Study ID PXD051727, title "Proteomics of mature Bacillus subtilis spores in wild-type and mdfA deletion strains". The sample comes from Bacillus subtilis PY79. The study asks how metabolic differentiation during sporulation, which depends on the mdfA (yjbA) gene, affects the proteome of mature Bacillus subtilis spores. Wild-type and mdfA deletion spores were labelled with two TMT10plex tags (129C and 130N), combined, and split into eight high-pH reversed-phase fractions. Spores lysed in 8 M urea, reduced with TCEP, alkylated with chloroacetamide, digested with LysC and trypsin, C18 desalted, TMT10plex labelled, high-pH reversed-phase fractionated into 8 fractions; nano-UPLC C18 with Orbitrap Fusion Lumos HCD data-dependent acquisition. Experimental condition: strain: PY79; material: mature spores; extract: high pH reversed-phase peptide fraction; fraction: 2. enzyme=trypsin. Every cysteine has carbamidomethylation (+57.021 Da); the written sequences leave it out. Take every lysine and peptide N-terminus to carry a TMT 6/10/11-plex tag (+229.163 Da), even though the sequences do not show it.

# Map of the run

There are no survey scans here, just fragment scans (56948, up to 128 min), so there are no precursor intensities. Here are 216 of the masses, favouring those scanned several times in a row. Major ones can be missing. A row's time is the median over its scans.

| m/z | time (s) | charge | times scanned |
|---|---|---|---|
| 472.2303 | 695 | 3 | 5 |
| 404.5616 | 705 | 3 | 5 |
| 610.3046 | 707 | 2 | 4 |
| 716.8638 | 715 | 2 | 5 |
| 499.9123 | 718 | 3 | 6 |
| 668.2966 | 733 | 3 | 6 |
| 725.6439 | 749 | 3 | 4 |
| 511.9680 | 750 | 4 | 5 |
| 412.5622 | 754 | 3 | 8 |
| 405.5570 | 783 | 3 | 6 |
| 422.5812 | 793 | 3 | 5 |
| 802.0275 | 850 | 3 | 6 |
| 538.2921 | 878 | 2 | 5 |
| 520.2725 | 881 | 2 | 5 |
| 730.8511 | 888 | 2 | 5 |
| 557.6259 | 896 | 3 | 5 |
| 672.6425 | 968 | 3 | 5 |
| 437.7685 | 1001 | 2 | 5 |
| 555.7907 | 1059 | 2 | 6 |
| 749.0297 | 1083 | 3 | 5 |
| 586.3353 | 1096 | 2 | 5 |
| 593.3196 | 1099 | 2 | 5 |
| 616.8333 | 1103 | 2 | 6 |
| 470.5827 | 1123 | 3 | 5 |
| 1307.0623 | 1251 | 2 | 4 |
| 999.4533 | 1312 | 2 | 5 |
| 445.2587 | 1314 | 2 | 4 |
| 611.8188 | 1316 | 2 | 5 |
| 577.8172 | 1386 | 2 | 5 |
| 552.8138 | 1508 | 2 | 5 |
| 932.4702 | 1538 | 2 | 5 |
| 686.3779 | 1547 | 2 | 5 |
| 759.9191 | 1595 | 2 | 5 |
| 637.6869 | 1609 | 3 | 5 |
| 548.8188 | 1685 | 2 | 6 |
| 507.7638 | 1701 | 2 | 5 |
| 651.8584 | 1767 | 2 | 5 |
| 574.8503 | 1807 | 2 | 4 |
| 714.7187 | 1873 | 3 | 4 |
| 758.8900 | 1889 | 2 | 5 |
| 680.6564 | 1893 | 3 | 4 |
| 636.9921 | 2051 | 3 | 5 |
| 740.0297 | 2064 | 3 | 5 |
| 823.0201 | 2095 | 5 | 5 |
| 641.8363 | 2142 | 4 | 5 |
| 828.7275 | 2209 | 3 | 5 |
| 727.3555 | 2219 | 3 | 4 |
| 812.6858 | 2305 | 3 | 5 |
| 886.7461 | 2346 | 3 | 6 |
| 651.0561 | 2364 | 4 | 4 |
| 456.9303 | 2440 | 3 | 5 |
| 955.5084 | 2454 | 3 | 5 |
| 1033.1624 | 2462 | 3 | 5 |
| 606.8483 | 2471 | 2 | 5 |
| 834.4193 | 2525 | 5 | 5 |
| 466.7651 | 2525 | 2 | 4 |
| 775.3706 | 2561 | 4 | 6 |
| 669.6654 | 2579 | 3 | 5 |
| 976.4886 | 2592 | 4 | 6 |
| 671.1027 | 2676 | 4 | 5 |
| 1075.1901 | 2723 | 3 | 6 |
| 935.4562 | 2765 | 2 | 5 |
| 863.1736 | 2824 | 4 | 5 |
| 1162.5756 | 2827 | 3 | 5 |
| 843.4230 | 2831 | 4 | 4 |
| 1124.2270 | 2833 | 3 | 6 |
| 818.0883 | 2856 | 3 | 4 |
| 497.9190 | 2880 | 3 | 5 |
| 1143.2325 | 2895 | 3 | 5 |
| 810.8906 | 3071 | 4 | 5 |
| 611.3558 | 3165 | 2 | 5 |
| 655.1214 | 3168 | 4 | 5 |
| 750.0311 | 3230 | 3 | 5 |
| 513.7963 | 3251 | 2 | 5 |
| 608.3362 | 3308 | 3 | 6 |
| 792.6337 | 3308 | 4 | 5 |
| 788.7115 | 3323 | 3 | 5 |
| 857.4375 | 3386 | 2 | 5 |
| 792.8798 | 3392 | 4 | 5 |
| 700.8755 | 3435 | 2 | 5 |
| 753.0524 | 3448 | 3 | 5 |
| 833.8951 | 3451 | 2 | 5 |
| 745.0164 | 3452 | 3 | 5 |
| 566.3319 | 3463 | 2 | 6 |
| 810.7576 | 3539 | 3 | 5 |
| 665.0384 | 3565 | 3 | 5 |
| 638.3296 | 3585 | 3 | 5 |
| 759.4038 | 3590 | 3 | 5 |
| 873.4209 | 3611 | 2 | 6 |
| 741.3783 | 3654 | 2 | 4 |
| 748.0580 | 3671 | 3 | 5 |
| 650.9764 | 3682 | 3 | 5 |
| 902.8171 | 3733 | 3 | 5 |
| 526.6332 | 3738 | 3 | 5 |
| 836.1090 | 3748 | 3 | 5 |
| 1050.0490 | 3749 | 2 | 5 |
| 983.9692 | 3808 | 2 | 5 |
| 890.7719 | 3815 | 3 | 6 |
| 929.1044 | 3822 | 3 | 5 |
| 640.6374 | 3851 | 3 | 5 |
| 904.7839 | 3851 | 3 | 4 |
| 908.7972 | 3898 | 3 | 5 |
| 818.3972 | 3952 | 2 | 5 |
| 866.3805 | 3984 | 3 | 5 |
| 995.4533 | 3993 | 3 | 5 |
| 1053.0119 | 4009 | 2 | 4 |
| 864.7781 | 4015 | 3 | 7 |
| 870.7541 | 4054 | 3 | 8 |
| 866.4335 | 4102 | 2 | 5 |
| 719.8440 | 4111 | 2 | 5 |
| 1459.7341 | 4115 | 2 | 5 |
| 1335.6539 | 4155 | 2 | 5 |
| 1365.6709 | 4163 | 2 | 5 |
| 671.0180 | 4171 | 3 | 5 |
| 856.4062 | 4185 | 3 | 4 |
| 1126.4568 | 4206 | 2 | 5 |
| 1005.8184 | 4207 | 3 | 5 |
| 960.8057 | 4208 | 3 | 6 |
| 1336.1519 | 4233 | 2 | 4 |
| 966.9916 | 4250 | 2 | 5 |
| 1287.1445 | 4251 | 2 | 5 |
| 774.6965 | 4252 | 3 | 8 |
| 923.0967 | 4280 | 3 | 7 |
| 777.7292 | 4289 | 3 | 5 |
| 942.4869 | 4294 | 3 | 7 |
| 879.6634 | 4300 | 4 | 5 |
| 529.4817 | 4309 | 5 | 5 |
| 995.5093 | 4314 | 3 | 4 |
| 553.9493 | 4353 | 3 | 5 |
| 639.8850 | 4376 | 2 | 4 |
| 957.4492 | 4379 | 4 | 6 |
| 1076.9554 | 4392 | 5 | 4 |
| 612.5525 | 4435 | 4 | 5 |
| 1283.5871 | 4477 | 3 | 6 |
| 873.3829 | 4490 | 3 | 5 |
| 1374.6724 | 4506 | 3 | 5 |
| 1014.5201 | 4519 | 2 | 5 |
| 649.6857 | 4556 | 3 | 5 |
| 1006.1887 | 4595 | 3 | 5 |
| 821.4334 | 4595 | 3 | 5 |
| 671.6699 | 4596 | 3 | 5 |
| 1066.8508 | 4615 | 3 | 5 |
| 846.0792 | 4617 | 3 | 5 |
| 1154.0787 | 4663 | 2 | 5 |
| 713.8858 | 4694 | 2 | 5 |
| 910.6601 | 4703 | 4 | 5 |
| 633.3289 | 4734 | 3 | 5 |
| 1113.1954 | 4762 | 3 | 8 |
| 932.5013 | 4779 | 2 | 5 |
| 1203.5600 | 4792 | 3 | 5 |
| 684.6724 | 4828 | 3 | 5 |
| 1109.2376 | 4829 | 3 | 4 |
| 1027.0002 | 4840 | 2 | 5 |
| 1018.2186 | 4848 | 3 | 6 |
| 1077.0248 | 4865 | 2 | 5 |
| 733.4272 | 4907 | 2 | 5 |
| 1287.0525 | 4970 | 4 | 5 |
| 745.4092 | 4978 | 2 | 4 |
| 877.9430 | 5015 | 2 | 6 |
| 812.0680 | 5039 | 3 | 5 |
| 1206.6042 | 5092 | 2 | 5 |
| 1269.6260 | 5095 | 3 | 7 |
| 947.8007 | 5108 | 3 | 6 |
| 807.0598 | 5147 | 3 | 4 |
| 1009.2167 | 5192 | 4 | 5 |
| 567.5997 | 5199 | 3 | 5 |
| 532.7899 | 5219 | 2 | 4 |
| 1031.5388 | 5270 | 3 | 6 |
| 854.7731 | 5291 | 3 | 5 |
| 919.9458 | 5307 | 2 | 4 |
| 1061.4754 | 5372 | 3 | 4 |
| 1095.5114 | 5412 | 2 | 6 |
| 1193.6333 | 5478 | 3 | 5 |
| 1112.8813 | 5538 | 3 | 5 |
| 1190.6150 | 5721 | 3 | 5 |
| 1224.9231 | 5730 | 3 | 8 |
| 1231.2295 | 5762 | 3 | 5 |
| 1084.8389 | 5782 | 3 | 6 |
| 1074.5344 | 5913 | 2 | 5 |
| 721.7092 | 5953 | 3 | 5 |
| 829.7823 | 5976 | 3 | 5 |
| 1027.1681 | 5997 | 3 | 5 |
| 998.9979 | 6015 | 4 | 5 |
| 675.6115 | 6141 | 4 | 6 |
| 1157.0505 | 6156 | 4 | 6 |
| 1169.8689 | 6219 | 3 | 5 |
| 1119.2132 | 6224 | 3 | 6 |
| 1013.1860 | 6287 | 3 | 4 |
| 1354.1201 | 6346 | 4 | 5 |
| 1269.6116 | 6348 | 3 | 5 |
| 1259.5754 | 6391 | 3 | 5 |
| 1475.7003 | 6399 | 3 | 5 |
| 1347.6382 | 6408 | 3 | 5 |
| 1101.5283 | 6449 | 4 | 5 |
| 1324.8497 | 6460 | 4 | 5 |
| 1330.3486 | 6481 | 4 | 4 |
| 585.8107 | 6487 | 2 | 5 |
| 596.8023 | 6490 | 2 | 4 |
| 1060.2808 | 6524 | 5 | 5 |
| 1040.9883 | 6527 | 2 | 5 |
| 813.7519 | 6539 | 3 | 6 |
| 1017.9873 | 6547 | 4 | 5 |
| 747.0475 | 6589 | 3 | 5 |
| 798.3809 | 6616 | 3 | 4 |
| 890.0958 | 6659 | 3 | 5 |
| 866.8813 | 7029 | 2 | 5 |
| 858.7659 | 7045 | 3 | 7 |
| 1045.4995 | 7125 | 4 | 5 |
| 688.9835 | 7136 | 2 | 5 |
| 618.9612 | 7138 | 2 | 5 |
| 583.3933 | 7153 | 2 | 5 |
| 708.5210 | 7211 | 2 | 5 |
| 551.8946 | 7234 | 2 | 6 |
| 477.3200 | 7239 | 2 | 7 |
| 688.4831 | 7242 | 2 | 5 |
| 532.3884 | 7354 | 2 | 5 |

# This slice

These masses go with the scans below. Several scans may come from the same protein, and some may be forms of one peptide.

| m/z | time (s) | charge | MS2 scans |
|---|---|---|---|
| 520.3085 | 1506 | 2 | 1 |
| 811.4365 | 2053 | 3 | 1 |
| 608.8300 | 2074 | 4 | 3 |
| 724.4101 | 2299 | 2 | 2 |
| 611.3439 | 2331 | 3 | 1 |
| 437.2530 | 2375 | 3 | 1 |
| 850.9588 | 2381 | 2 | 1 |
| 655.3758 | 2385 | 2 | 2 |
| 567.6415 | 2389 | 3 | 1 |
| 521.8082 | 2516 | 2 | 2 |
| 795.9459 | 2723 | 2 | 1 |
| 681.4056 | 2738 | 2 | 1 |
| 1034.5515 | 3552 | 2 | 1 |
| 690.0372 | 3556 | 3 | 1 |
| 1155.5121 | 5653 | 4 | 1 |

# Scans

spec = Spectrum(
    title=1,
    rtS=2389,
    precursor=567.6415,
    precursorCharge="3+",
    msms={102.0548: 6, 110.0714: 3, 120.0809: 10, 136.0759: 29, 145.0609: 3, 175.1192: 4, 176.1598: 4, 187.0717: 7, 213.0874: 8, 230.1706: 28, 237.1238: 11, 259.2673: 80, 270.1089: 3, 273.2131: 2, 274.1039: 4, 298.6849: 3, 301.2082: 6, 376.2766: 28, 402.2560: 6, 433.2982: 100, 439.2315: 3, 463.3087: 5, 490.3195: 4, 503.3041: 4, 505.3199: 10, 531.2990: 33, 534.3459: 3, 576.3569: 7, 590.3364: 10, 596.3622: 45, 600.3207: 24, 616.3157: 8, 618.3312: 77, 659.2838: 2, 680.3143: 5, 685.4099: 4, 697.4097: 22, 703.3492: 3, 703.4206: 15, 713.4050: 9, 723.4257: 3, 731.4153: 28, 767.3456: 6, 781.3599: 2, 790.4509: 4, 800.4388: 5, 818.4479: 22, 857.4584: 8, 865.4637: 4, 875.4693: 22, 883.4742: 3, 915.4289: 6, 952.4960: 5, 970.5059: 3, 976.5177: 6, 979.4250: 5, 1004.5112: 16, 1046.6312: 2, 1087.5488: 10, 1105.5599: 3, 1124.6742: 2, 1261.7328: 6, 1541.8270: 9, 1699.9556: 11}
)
Annotated peaks: 376.28 y1 +K; 433.30 y2 +G; 596.36 y3 +Y; 298.68 y3++; 697.41 y4 +T; 883.47 y6 +GE; 970.51 y7 +S; 301.21 b1 +A; 402.26 b2 +T; 531.30 b3 +E; 618.33 b4 +S; 731.42 b5 +I; 818.45 b6 +S; 875.47 b7 +G; 1004.51 b8 +E; 1105.56 b9 +T; 865.46 y6-H2O; 952.50 y7-H2O; 600.32 b4-H2O; 713.41 b5-H2O; 800.44 b6-H2O; 857.46 b7-H2O; 1087.55 b9-H2O; 273.21 a1; 503.30 a3; 590.34 a4; 703.42 a5; 790.45 a6; 976.52 a8; 145.06 int(SG); 187.07 int(GE); 274.10 int(SGE); 102.05 E immonium; 136.08 Y immonium; 230.17 whole tag
Candidates:
- ATESISGETYGK - very strong
Protein: Alanine--tRNA ligase (alaS, O34526)

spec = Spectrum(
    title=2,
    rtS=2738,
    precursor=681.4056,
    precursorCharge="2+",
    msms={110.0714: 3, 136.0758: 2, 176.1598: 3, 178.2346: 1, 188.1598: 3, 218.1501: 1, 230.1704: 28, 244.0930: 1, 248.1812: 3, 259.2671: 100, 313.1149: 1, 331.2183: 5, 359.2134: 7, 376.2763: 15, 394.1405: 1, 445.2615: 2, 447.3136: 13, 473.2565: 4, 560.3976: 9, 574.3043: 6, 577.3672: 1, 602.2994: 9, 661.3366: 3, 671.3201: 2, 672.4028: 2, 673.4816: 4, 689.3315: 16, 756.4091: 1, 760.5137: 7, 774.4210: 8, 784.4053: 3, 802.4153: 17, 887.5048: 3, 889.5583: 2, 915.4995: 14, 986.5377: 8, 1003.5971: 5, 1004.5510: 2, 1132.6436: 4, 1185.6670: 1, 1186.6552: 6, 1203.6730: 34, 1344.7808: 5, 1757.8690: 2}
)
Annotated peaks: 376.28 y1 +K; 447.31 y2 +A; 560.40 y3 +L; 673.48 y4 +L; 760.51 y5 +S; 889.56 y6 +E; 1003.60 y7 +N; 359.21 b1 +E; 473.26 b2 +N; 602.30 b3 +E; 689.33 b4 +S; 802.42 b5 +L; 915.50 b6 +L; 986.54 b7 +A; 671.32 b4-H2O; 784.41 b5-H2O; 331.22 a1; 445.26 a2; 574.30 a3; 661.34 a4; 774.42 a5; 887.50 a6; 672.40 prec-H2O++; 244.09 int(NE); 230.17 whole tag
Candidates:
- ENESLLAK - very strong
Protein: Alanine--tRNA ligase (alaS, O34526)

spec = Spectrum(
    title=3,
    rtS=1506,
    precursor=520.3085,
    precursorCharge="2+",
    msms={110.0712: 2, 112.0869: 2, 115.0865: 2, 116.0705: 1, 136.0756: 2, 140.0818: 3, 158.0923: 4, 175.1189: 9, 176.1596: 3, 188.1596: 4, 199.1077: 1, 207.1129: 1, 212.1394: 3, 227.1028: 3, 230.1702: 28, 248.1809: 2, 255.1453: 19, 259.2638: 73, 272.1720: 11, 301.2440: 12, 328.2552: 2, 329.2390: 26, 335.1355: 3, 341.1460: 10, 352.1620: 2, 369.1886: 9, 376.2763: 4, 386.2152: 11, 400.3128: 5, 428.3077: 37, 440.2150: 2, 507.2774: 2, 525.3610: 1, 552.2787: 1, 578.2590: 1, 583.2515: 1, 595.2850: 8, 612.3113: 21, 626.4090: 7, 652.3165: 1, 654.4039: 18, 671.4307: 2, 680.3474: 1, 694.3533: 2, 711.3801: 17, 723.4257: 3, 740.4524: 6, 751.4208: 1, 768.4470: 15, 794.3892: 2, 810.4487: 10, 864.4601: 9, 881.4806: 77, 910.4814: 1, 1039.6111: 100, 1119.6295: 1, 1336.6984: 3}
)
Annotated peaks: 175.12 y1 +R; 272.17 y2 +P; 386.22 y3 +N; 612.31 y5 +PE; 711.38 y6 +V; 329.24 b1 +V; 428.31 b2 +V; 525.36 b3 +P; 654.40 b4 +E; 768.45 b5 +N; 158.09 y1-NH3; 255.15 y2-NH3; 369.19 y3-NH3; 595.29 y5-NH3; 694.35 y6-NH3; 751.42 b5-NH3; 301.24 a1; 400.31 a2; 626.41 a4; 740.45 a5; 1039.61 prec; 341.15 int(PEN); 440.22 int(VPEN); 112.09 R-NH3 immonium; 230.17 whole tag
Candidates:
- VVPENPR - very strong
Protein: Alanine--tRNA ligase (alaS, O34526)

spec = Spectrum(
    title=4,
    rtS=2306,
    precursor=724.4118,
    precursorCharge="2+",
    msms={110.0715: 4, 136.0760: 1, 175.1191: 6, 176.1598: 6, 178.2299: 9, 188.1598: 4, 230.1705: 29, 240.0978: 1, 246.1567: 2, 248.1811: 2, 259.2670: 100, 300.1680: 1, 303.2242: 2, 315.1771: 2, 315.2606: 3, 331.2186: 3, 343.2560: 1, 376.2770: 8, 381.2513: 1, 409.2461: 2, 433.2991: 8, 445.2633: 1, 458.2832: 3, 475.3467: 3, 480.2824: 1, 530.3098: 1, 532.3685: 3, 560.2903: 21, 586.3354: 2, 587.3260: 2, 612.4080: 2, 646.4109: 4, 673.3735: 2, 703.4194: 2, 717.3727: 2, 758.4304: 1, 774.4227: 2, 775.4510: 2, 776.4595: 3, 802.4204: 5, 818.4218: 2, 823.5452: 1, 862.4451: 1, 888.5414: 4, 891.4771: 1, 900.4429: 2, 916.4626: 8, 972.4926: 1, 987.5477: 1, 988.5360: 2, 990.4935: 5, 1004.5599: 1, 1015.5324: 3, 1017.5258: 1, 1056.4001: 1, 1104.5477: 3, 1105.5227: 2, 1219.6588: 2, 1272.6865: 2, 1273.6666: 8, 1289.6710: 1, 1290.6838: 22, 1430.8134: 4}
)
Annotated peaks: 376.28 y1 +K; 433.30 y2 +G; 532.37 y3 +V; 646.41 y4 +N; 775.45 y5 +E; 888.54 y6 +I; 331.22 b1 +T; 445.26 b2 +N; 560.29 b3 +D; 673.37 b4 +I; 802.42 b5 +E; 916.46 b6 +N; 1015.53 b7 +V; 758.43 y5-NH3; 303.22 a1; 774.42 a5; 230.17 whole tag
Candidates:
- TNDIENVGK - very strong
Protein: Alanine--tRNA ligase (alaS, O34526)

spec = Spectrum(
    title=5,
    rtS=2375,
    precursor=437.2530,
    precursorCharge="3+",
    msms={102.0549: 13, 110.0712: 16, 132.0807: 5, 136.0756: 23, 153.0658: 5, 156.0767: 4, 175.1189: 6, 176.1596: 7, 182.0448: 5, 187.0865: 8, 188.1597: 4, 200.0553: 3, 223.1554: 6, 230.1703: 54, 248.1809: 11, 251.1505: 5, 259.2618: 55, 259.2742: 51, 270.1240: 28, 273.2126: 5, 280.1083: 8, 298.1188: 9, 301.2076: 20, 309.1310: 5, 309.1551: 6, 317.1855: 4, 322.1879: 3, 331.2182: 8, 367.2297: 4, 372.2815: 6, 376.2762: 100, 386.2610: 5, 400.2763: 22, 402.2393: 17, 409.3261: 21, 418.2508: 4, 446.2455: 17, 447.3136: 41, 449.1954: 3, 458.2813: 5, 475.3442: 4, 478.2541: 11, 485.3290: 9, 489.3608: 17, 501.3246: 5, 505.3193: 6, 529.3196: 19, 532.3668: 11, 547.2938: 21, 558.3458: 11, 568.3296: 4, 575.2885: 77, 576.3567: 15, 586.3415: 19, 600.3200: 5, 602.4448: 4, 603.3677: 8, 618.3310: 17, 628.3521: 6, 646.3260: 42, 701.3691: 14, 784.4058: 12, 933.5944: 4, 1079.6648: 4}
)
Annotated peaks: 376.28 y1 +K; 489.36 y2 +L; 331.22 b1 +T; 478.25 b2 +M[+15.9949]; 628.35 b4-CH4SO; 102.05 E immonium; 230.17 whole tag
Candidates:
- TM[+15.9949]VDELK - strong
Protein: Alanine--tRNA ligase (alaS, O34526)

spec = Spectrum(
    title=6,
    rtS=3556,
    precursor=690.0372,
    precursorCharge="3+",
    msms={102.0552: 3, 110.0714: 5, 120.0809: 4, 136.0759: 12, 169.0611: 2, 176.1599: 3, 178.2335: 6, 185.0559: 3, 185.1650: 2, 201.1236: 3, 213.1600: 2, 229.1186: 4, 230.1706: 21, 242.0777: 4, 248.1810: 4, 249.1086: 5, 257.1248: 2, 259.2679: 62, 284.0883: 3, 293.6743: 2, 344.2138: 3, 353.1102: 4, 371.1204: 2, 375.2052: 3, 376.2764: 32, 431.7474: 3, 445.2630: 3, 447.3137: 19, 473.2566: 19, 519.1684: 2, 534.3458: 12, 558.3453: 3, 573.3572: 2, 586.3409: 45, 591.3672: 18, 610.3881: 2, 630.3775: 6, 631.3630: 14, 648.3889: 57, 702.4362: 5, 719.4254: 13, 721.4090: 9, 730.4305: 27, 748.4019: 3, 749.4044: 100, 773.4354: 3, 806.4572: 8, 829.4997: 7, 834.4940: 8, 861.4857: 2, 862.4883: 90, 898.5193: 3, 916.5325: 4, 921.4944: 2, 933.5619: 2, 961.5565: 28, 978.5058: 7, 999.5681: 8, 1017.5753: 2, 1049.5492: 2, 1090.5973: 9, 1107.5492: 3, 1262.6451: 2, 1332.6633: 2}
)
Annotated peaks: 376.28 y1 +K; 447.31 y2 +A; 534.35 y3 +S; 591.37 y4 +G; 648.39 y5 +G; 719.43 y6 +A; 806.46 y7 +S; 978.51 y9 +GD; 1107.55 y10 +E; 344.21 b1 +N; 473.26 b2 +E; 586.34 b3 +L; 749.40 b4 +Y; 862.49 b5 +L; 961.56 b6 +V; 1090.60 b7 +E; 1262.65 b9 +GD; 573.36 y4-H2O; 630.38 y5-H2O; 631.36 y5-NH3; 1332.66 b10-NH3; 445.26 a2; 558.35 a3; 721.41 a4; 834.49 a5; 933.56 a6; 185.17 int(LV-CO); 201.12 int(VE-CO); 213.16 int(LV); 229.12 int(VE); 102.06 E immonium; 136.08 Y immonium; 230.17 whole tag
Candidates:
- NELYLVEGDSAGGSAK - very strong
Protein: DNA topoisomerase 4 subunit B (parE, Q59192)

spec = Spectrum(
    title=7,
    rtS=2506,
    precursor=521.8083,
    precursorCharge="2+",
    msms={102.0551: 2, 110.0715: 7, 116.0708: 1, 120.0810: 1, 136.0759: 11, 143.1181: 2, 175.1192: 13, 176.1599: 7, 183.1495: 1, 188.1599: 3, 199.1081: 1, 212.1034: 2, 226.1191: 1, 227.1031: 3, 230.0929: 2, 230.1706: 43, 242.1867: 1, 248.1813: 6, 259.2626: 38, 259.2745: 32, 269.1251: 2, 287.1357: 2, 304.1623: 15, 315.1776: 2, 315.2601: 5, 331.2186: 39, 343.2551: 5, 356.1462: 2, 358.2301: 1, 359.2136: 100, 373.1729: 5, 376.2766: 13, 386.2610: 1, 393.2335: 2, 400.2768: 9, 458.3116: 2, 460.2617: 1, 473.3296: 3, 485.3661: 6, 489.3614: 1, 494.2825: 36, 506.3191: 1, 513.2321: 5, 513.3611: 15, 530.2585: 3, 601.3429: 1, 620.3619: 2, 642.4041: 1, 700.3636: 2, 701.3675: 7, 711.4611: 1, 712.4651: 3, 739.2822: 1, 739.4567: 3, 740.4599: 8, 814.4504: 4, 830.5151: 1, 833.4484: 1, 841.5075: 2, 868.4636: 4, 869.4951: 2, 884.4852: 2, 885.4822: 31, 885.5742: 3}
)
Annotated peaks: 175.12 y1 +R; 304.16 y2 +E; 530.26 y4 +PE; 700.36 y6 +GI; 343.26 b1 +I; 400.28 b2 +G; 513.36 b3 +I; 739.46 b5 +PE; 287.14 y2-NH3; 513.23 y4-NH3; 315.26 a1; 485.37 a3; 711.46 a5; 102.06 E immonium; 230.17 whole tag
Candidates:
- IGIPEER - strong
Protein: Alanine--tRNA ligase (alaS, O34526)

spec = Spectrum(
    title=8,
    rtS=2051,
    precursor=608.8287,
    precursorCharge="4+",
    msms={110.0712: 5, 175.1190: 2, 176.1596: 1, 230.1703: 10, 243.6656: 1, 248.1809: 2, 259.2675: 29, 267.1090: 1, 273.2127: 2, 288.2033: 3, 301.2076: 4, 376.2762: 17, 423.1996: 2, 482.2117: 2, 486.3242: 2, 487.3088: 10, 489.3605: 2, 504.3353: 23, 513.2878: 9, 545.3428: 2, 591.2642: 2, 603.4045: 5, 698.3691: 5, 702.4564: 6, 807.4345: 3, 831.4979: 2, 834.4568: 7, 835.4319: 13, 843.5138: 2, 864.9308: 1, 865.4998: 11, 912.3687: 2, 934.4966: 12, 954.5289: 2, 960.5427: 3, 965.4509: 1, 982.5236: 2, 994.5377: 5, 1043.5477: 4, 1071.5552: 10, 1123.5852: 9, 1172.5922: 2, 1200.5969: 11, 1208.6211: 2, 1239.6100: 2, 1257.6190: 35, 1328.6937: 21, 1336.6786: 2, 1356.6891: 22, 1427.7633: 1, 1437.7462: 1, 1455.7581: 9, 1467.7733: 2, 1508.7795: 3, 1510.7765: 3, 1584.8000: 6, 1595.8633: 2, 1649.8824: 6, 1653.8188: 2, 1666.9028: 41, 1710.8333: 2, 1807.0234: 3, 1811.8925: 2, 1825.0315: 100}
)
Annotated peaks: 376.28 y1 +K; 504.34 y2 +Q; 603.40 y3 +V; 301.21 b1 +A; 513.29 b3 +PN[+0.9840]; 698.37 b5 +GQ; 835.43 b6 +H; 934.50 b7 +V; 1071.56 b8 +H; 1200.60 b9 +E; 1257.62 b10 +G; 1356.69 b11 +V; 1455.76 b12 +V; 1584.80 b13 +E; 864.93 b15++ +SG; 486.32 y2-H2O; 487.31 y2-NH3; 1239.61 b10-H2O; 1437.75 b12-H2O; 1653.82 b14-H2O; 1710.83 b15-H2O; 1811.89 b16-H2O; 273.21 a1; 807.43 a6; 1328.69 a11; 1427.76 a12; 267.11 int(HE); 423.20 int(VHEG); 110.07 H immonium; 230.17 whole tag
Candidates:
- APN[+0.9840]GQHVHEGVVESGTVQK - very strong
Protein: Alanine--tRNA ligase (alaS, O34526)

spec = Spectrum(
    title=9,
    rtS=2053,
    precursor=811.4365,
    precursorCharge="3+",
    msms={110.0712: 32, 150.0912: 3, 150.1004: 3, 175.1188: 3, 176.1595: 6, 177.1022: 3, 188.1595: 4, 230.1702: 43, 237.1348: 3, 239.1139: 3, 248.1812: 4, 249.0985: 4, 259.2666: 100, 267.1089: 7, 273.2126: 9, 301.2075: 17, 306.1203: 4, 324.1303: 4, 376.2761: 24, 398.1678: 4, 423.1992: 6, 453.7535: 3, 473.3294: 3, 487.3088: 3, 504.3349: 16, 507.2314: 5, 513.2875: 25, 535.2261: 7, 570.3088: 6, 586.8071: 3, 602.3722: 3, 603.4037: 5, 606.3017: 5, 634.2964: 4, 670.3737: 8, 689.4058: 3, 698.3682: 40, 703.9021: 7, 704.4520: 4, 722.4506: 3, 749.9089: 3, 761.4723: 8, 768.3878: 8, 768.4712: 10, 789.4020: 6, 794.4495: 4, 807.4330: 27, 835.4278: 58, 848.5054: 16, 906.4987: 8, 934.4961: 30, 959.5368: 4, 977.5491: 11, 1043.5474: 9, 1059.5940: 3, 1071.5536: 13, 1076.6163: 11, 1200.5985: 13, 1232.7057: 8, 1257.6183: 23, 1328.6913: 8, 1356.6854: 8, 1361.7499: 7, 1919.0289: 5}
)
The same neutral mass as scan 8, at another charge and at about the same time. Shared peaks include scan 8's b7, b8, b9, b10, b11, y1, y2 and y3.
Annotated peaks: 376.28 y1 +K; 504.33 y2 +Q; 603.40 y3 +V; 704.45 y4 +T; 761.47 y5 +G; 848.51 y6 +S; 977.55 y7 +E; 1076.62 y8 +V; 1232.71 y10 +GV; 1361.75 y11 +E; 749.91 y12++ +H; 301.21 b1 +A; 513.29 b3 +PN[+0.9840]; 570.31 b4 +G; 698.37 b5 +Q; 835.43 b6 +H; 934.50 b7 +V; 1071.55 b8 +H; 1200.60 b9 +E; 1257.62 b10 +G; 1356.69 b11 +V; 487.31 y2-NH3; 959.54 y7-H2O; 1059.59 y8-NH3; 273.21 a1; 670.37 a5; 807.43 a6; 906.50 a7; 1328.69 a11; 237.13 int(HV); 239.11 int(HE-CO); 249.10 int(HE-H2O); 267.11 int(HE); 306.12 int(HEG-H2O); 324.13 int(HEG); 398.17 int(PN[+0.9840]GQ); 423.20 int(VHEG); 535.23 int(PN[+0.9840]GQH); 634.30 int(PN[+0.9840]GQHV); 110.07 H immonium; 230.17 whole tag
Candidates:
- APN[+0.9840]GQHVHEGVVESGTVQK - very strong
Protein: Alanine--tRNA ligase (alaS, O34526)

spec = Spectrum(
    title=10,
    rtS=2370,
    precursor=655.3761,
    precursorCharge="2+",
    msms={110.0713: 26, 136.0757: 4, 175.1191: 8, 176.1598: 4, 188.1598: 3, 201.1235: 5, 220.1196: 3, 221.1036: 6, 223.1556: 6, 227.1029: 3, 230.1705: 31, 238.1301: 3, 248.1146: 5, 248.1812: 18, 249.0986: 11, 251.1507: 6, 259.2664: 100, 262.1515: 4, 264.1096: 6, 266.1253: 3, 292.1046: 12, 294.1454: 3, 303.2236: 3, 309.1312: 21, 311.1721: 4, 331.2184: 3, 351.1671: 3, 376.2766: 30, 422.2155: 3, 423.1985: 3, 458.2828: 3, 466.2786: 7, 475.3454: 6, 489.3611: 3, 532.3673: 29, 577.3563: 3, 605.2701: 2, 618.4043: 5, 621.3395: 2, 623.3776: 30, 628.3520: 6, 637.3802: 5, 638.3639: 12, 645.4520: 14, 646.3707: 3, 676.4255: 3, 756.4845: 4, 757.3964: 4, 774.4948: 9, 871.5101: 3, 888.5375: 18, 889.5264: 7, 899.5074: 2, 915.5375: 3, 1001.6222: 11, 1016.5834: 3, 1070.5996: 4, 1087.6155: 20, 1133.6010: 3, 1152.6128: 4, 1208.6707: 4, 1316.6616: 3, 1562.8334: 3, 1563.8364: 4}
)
Same neutral mass as scan 5, at another charge and at about the same time. Shared peaks include scan 5's b1, y1 and y2.
Annotated peaks: 376.28 y1 +K; 489.36 y2 +L; 618.40 y3 +E; 331.22 b1 +T; 915.54 y6-CH4SO; 628.35 b4-CH4SO; 757.40 b5-CH4SO; 303.22 a1; 623.38 prec-CH4SO++; 646.37 prec-H2O++; 230.17 whole tag
Candidates:
- TM[+15.9949]VDELK - strong
Protein: Alanine--tRNA ligase (alaS, O34526)

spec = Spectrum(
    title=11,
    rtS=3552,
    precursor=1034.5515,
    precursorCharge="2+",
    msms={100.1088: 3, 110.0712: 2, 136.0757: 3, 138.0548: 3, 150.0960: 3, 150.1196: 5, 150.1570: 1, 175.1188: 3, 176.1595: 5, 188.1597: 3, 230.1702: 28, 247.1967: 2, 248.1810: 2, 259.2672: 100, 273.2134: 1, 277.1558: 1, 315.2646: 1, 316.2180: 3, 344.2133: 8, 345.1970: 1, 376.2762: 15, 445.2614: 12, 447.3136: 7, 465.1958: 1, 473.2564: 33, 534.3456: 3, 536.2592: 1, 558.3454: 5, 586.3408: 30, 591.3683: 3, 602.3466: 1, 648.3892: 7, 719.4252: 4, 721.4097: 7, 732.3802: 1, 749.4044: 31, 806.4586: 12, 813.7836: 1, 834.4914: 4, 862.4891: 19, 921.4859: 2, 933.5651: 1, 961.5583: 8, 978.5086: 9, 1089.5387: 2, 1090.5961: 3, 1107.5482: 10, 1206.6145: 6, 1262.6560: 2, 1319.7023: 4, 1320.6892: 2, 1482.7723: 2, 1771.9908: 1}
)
The same neutral mass as scan 6, in a different charge state and at about the same time. Shared peaks include that scan's y2, y3, y4, y5, y6, y7, y9 and y10.
Annotated peaks: 376.28 y1 +K; 447.31 y2 +A; 534.35 y3 +S; 591.37 y4 +G; 648.39 y5 +G; 719.43 y6 +A; 806.46 y7 +S; 921.49 y8 +D; 978.51 y9 +G; 1107.55 y10 +E; 1206.61 y11 +V; 1319.70 y12 +L; 1482.77 y13 +Y; 344.21 b1 +N; 473.26 b2 +E; 586.34 b3 +L; 749.40 b4 +Y; 862.49 b5 +L; 961.56 b6 +V; 1090.60 b7 +E; 1262.66 b9 +GD; 1089.54 y10-H2O; 732.38 b4-NH3; 316.22 a1; 445.26 a2; 558.35 a3; 721.41 a4; 834.49 a5; 933.57 a6; 277.16 int(LY); 136.08 Y immonium; 230.17 whole tag
Candidates:
- NELYLVEGDSAGGSAK - very strong
Protein: DNA topoisomerase 4 subunit B (parE, Q59192)

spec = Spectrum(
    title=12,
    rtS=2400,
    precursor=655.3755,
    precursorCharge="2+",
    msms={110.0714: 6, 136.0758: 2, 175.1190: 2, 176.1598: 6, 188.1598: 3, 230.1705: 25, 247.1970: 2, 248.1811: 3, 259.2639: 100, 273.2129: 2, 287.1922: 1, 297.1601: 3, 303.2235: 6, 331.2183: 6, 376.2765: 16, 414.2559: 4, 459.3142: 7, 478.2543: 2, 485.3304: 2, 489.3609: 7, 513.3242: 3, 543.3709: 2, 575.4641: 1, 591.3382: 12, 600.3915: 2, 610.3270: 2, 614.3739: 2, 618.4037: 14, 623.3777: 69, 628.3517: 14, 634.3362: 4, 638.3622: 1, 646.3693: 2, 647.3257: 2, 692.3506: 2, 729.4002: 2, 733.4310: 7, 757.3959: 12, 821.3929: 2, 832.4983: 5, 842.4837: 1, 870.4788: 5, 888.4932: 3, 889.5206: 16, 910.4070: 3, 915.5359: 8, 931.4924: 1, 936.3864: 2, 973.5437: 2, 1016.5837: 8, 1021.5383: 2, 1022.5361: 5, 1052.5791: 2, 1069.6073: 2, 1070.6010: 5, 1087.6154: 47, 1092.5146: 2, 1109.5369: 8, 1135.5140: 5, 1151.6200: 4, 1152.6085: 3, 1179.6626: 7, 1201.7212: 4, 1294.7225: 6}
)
Same neutral mass as scan 5, at another charge and at about the same time. Shared peaks include that scan's b1, b2, y1 and y2.
Annotated peaks: 376.28 y1 +K; 489.36 y2 +L; 618.40 y3 +E; 733.43 y4 +D; 832.50 y5 +V; 331.22 b1 +T; 478.25 b2 +M[+15.9949]; 692.35 b4 +VD; 821.39 b5 +E; 600.39 y3-H2O; 915.54 y6-CH4SO; 414.26 b2-CH4SO; 513.32 b3-CH4SO; 628.35 b4-CH4SO; 757.40 b5-CH4SO; 870.48 b6-CH4SO; 303.22 a1; 623.38 prec-CH4SO++; 646.37 prec-H2O++; 230.17 whole tag
Candidates:
- TM[+15.9949]VDELK - strong
Protein: Alanine--tRNA ligase (alaS, O34526)

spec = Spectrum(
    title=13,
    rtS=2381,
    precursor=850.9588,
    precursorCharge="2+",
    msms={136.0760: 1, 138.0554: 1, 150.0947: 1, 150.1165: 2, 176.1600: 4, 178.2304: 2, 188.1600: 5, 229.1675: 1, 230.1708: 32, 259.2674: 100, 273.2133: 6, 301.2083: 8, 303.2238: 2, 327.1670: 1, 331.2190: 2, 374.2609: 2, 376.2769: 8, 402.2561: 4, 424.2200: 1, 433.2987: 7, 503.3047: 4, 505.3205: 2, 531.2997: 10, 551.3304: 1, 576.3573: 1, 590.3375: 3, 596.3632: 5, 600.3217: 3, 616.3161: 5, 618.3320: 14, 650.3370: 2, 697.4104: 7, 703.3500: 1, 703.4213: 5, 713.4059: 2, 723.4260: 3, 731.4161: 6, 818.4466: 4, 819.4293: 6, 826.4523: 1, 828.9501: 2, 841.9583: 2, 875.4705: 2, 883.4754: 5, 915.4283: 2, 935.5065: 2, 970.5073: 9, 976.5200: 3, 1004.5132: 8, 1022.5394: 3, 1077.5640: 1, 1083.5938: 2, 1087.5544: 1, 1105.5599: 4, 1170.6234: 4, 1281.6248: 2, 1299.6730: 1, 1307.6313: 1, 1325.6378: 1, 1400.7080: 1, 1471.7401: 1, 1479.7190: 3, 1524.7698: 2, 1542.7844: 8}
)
The same neutral mass as scan 1, in a different charge state and at about the same time. The peaks in common include that scan's b8, b9, y1, y2, y3, y4, y6 and y7.
Annotated peaks: 376.28 y1 +K; 433.30 y2 +G; 596.36 y3 +Y; 697.41 y4 +T; 826.45 y5 +E; 883.48 y6 +G; 970.51 y7 +S; 1083.59 y8 +I; 1170.62 y9 +S; 1299.67 y10 +E; 650.34 y10++; 1400.71 y11 +T; 301.21 b1 +A; 402.26 b2 +T; 531.30 b3 +E; 618.33 b4 +S; 731.42 b5 +I; 818.45 b6 +S; 875.47 b7 +G; 1004.51 b8 +E; 1105.56 b9 +T; 1325.64 b11 +YG; 600.32 b4-H2O; 713.41 b5-H2O; 1087.55 b9-H2O; 1307.63 b11-H2O; 273.21 a1; 374.26 a2; 503.30 a3; 590.34 a4; 703.42 a5; 976.52 a8; 1077.56 a9; 841.96 prec-H2O++; 136.08 Y immonium; 230.17 whole tag
Candidates:
- ATESISGETYGK - very strong
Protein: Alanine--tRNA ligase (alaS, O34526)
Likely co-fragmented peptide: TM[+15.9949]SDSPDFAEK/2 at m/z 851.42, with 505.32 y2; 576.36 y3; 723.43 y4; 935.51 y6; 1022.54 y7

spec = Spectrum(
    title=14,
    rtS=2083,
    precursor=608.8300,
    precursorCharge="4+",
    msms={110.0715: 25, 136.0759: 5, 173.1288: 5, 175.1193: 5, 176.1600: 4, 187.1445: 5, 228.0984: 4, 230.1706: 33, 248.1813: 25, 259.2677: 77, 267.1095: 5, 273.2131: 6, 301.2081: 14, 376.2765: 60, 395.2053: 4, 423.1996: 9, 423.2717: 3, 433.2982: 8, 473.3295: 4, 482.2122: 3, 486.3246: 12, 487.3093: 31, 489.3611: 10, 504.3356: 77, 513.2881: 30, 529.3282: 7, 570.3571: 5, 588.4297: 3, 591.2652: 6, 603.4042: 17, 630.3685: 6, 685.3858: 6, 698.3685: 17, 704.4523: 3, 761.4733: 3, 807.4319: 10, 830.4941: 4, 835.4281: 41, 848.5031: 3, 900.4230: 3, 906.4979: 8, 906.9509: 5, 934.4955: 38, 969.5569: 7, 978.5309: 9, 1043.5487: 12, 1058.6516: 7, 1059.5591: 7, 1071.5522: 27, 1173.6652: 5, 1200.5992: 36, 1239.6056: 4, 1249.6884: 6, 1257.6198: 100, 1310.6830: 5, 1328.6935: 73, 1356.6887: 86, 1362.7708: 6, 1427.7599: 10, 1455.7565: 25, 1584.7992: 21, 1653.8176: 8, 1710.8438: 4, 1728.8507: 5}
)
The same neutral mass as scan 9, in a different charge state and at about the same time. Shared peaks include scan 9's b10, b11, y1, y2, y3, y4, y5 and y6.
Annotated peaks: 376.28 y1 +K; 504.34 y2 +Q; 603.40 y3 +V; 704.45 y4 +T; 761.47 y5 +G; 848.50 y6 +S; 301.21 b1 +A; 513.29 b3 +PN[+0.9840]; 698.37 b5 +GQ; 835.43 b6 +H; 934.50 b7 +V; 1071.55 b8 +H; 1200.60 b9 +E; 1257.62 b10 +G; 1356.69 b11 +V; 1455.76 b12 +V; 1584.80 b13 +E; 1728.85 b15 +SG; 486.32 y2-H2O; 487.31 y2-NH3; 830.49 y6-H2O; 1239.61 b10-H2O; 1653.82 b14-H2O; 1710.84 b15-H2O; 273.21 a1; 807.43 a6; 906.50 a7; 1328.69 a11; 1427.76 a12; 267.11 int(HE); 423.20 int(VHEG); 110.07 H immonium; 230.17 whole tag
Candidates:
- APN[+0.9840]GQHVHEGVVESGTVQK - very strong
Protein: Alanine--tRNA ligase (alaS, O34526)

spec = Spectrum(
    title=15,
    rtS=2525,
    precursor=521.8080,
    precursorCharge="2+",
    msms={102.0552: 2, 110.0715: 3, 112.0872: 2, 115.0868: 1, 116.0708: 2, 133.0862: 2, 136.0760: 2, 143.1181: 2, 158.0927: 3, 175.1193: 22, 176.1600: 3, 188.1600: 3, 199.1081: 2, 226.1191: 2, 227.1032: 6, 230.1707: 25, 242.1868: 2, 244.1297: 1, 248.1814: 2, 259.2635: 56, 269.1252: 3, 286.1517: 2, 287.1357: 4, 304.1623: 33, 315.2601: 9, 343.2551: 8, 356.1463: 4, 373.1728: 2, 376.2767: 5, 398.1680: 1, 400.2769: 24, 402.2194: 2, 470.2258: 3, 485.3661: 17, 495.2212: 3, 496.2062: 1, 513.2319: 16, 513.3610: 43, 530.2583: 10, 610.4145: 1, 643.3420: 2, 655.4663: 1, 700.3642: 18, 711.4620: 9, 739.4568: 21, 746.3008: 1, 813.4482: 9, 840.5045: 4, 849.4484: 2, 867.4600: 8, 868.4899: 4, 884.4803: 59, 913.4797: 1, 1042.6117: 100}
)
Same precursor as scan 7 and at about the same time. Shared peaks include scan 7's b1, b2, b3, b5, y1, y2, y4 and y6.
Annotated peaks: 175.12 y1 +R; 304.16 y2 +E; 530.26 y4 +PE; 643.34 y5 +I; 700.36 y6 +G; 343.26 b1 +I; 400.28 b2 +G; 513.36 b3 +I; 610.41 b4 +P; 739.46 b5 +E; 158.09 y1-NH3; 286.15 y2-H2O; 287.14 y2-NH3; 513.23 y4-NH3; 315.26 a1; 485.37 a3; 711.46 a5; 1042.61 prec; 199.11 int(PE-CO); 227.10 int(PE); 356.15 int(PEE); 102.06 E immonium; 112.09 R-NH3 immonium; 230.17 whole tag
Candidates:
- IGIPEER - very strong
Protein: Alanine--tRNA ligase (alaS, O34526)

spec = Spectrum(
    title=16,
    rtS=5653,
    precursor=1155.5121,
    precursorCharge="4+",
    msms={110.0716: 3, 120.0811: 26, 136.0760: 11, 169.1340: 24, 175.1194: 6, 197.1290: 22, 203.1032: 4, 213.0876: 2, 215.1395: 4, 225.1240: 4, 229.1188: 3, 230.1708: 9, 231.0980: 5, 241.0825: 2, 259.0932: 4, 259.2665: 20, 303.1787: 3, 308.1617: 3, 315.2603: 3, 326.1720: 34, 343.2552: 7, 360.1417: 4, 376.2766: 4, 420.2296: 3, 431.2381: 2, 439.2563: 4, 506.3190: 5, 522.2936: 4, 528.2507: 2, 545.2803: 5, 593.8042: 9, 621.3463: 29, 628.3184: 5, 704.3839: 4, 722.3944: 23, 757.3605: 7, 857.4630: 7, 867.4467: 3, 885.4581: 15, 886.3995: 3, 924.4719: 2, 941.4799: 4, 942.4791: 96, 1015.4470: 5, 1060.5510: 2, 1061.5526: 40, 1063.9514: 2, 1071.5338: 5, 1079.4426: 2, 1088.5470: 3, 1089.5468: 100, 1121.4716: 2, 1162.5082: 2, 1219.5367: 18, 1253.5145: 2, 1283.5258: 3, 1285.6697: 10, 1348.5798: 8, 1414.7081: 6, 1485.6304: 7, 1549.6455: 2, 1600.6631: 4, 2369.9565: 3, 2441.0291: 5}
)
Annotated peaks: 175.12 y1 +R; 303.18 y2 +Q; 431.24 y3 +Q; 545.28 y4 +N; 1079.44 y8; 1283.53 y10 +GF; 1549.65 y12 +HE; 343.26 b1 +L; 506.32 b2 +Y; 621.35 b3 +D; 722.39 b4 +T; 885.46 b5 +Y; 942.48 b6 +G; 1089.55 b7 +F; 1285.67 b9 +PV; 1414.71 b10 +E; 528.25 y4-NH3; 628.32 y5-CH4SO; 757.36 y6-CH4SO; 886.40 y7-CH4SO; 1015.45 y8-CH4SO; 1162.51 y9-CH4SO; 1219.54 y10-CH4SO; 1348.58 y11-CH4SO; 1485.63 y12-CH4SO; 1600.66 y13-CH4SO; 704.38 b4-H2O; 867.45 b5-H2O; 924.47 b6-H2O; 1071.53 b7-H2O; 315.26 a1; 857.46 a5; 1061.55 a7; 169.13 int(PV-CO); 197.13 int(PV); 203.10 int(TE-CO); 213.09 int(TE-H2O); 215.14 int(LT); 229.12 int(VE); 231.10 int(TE); 241.08 int(EE-H2O); 259.09 int(EE); 308.16 int(PVE-H2O); 326.17 int(PVE); 360.14 int(TEE); 439.26 int(PVEL); 110.07 H immonium; 120.08 F immonium; 136.08 Y immonium; 230.17 whole tag
Candidates:
- LYDTYGFPVELTEEYAEDENM[+15.9949]TVDHEGFEEEM[+15.9949]NQQR - strong
Protein: Alanine--tRNA ligase (alaS, O34526)

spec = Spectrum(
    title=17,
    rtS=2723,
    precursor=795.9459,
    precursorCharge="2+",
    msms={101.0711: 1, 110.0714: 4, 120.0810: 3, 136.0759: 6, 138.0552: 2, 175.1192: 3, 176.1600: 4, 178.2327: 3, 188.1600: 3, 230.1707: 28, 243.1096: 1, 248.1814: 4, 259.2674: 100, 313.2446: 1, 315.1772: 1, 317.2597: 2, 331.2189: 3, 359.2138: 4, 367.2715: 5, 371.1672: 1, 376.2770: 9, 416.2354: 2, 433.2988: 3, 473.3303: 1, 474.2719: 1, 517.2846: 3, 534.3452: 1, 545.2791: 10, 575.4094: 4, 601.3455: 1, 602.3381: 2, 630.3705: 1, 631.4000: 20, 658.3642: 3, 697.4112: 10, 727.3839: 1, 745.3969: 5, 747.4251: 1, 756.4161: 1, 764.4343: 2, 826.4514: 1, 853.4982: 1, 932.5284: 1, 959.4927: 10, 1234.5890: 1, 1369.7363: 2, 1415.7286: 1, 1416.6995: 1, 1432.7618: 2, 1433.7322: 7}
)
Annotated peaks: 376.28 y1 +K; 433.30 y2 +G; 534.35 y3 +T; 631.40 y4 +P; 932.53 y7 +SVD; 359.21 b1 +E; 416.24 b2 +G; 545.28 b3 +E; 658.36 b4 +I; 745.40 b5 +S; 959.49 b7 +VD; 727.38 b5-H2O; 826.45 b6-H2O; 331.22 a1; 517.28 a3; 630.37 a4; 230.17 whole tag
Candidates:
- EGEISVDPTGK at M+1 - very strong
Protein: Uncharacterized protein YlxR (ylxR, P32728)

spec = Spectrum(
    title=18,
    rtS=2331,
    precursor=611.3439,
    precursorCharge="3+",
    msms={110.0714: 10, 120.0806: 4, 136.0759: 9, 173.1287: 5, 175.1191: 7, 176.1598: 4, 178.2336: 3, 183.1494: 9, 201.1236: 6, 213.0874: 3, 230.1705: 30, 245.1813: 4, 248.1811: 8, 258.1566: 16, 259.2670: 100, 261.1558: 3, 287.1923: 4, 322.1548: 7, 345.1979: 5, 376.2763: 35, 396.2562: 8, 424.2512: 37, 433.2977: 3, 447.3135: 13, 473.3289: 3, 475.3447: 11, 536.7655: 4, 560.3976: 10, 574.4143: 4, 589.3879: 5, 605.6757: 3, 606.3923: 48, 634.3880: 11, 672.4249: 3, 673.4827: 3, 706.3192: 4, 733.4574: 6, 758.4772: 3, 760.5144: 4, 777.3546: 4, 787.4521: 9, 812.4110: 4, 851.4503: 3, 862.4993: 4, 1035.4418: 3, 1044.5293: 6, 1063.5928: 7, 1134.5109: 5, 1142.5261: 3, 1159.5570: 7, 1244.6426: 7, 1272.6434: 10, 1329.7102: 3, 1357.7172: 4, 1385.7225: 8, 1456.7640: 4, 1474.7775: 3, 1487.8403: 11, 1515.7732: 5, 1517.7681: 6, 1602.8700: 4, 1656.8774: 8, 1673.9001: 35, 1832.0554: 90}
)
Compared with scan 2, this peptide measures about 470.21 Da heavier. Shared peaks include that scan's y1, y2, y3, y4 and y5. Shifted by that mass: scan 2's b4 to 1159.56 (b8 here), b5 to 1272.64 (b9 here), b6 to 1385.72 (b10 here), b7 to 1456.76 (b11 here).
Annotated peaks: 376.28 y1 +K; 447.31 y2 +A; 560.40 y3 +L; 673.48 y4 +L; 760.51 y5 +S; 1487.84 y11; 345.20 b1 +D; 536.77 b7++; 1159.56 b8 +S; 1272.64 b9 +L; 1385.72 b10 +L; 1456.76 b11 +A; 812.41 b5-NH3; 1142.53 b8-NH3; 1244.64 a9; 605.68 prec-NH3+++; 230.17 whole tag
Candidates:
- DAQRENESLLAK - strong
Protein: Alanine--tRNA ligase (alaS, O34526)

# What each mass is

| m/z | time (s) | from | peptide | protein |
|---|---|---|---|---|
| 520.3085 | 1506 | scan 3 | VVPENPR | alaS |
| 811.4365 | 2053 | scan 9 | APN[+0.9840]GQHVHEGVVESGTVQK | alaS |
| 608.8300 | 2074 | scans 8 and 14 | APN[+0.9840]GQHVHEGVVESGTVQK | alaS |
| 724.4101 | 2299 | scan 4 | TNDIENVGK | alaS |
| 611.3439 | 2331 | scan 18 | DAQRENESLLAK | alaS |
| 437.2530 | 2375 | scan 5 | TM[+15.9949]VDELK | alaS |
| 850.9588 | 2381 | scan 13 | ATESISGETYGK | alaS |
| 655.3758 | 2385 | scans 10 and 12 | TM[+15.9949]VDELK | alaS |
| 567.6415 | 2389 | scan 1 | ATESISGETYGK | alaS |
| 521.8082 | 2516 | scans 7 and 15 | IGIPEER | alaS |
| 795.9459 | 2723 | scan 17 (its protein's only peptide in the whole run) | EGEISVDPTGK at M+1 | ylxR (rests on one peptide) |
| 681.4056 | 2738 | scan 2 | ENESLLAK | alaS |
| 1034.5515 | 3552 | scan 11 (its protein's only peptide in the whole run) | NELYLVEGDSAGGSAK | parE (rests on one peptide) |
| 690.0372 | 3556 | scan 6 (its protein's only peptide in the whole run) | NELYLVEGDSAGGSAK | parE (rests on one peptide) |
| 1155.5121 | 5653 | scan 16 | LYDTYGFPVELTEEYAEDENM[+15.9949]TVDHEGFEEEM[+15.9949]NQQR | alaS |

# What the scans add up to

- Scans 1, 2, 3, 4, 5, 7, 8, 9, 10, 12, 13, 14, 15, 16 and 18: 9 peptides of Alanine--tRNA ligase (alaS, O34526). These scans cover residues 56-62, 72-80, 144-150, 256-267, 395-430, 528-546, 743-754 and 790-796 of its 878 residues.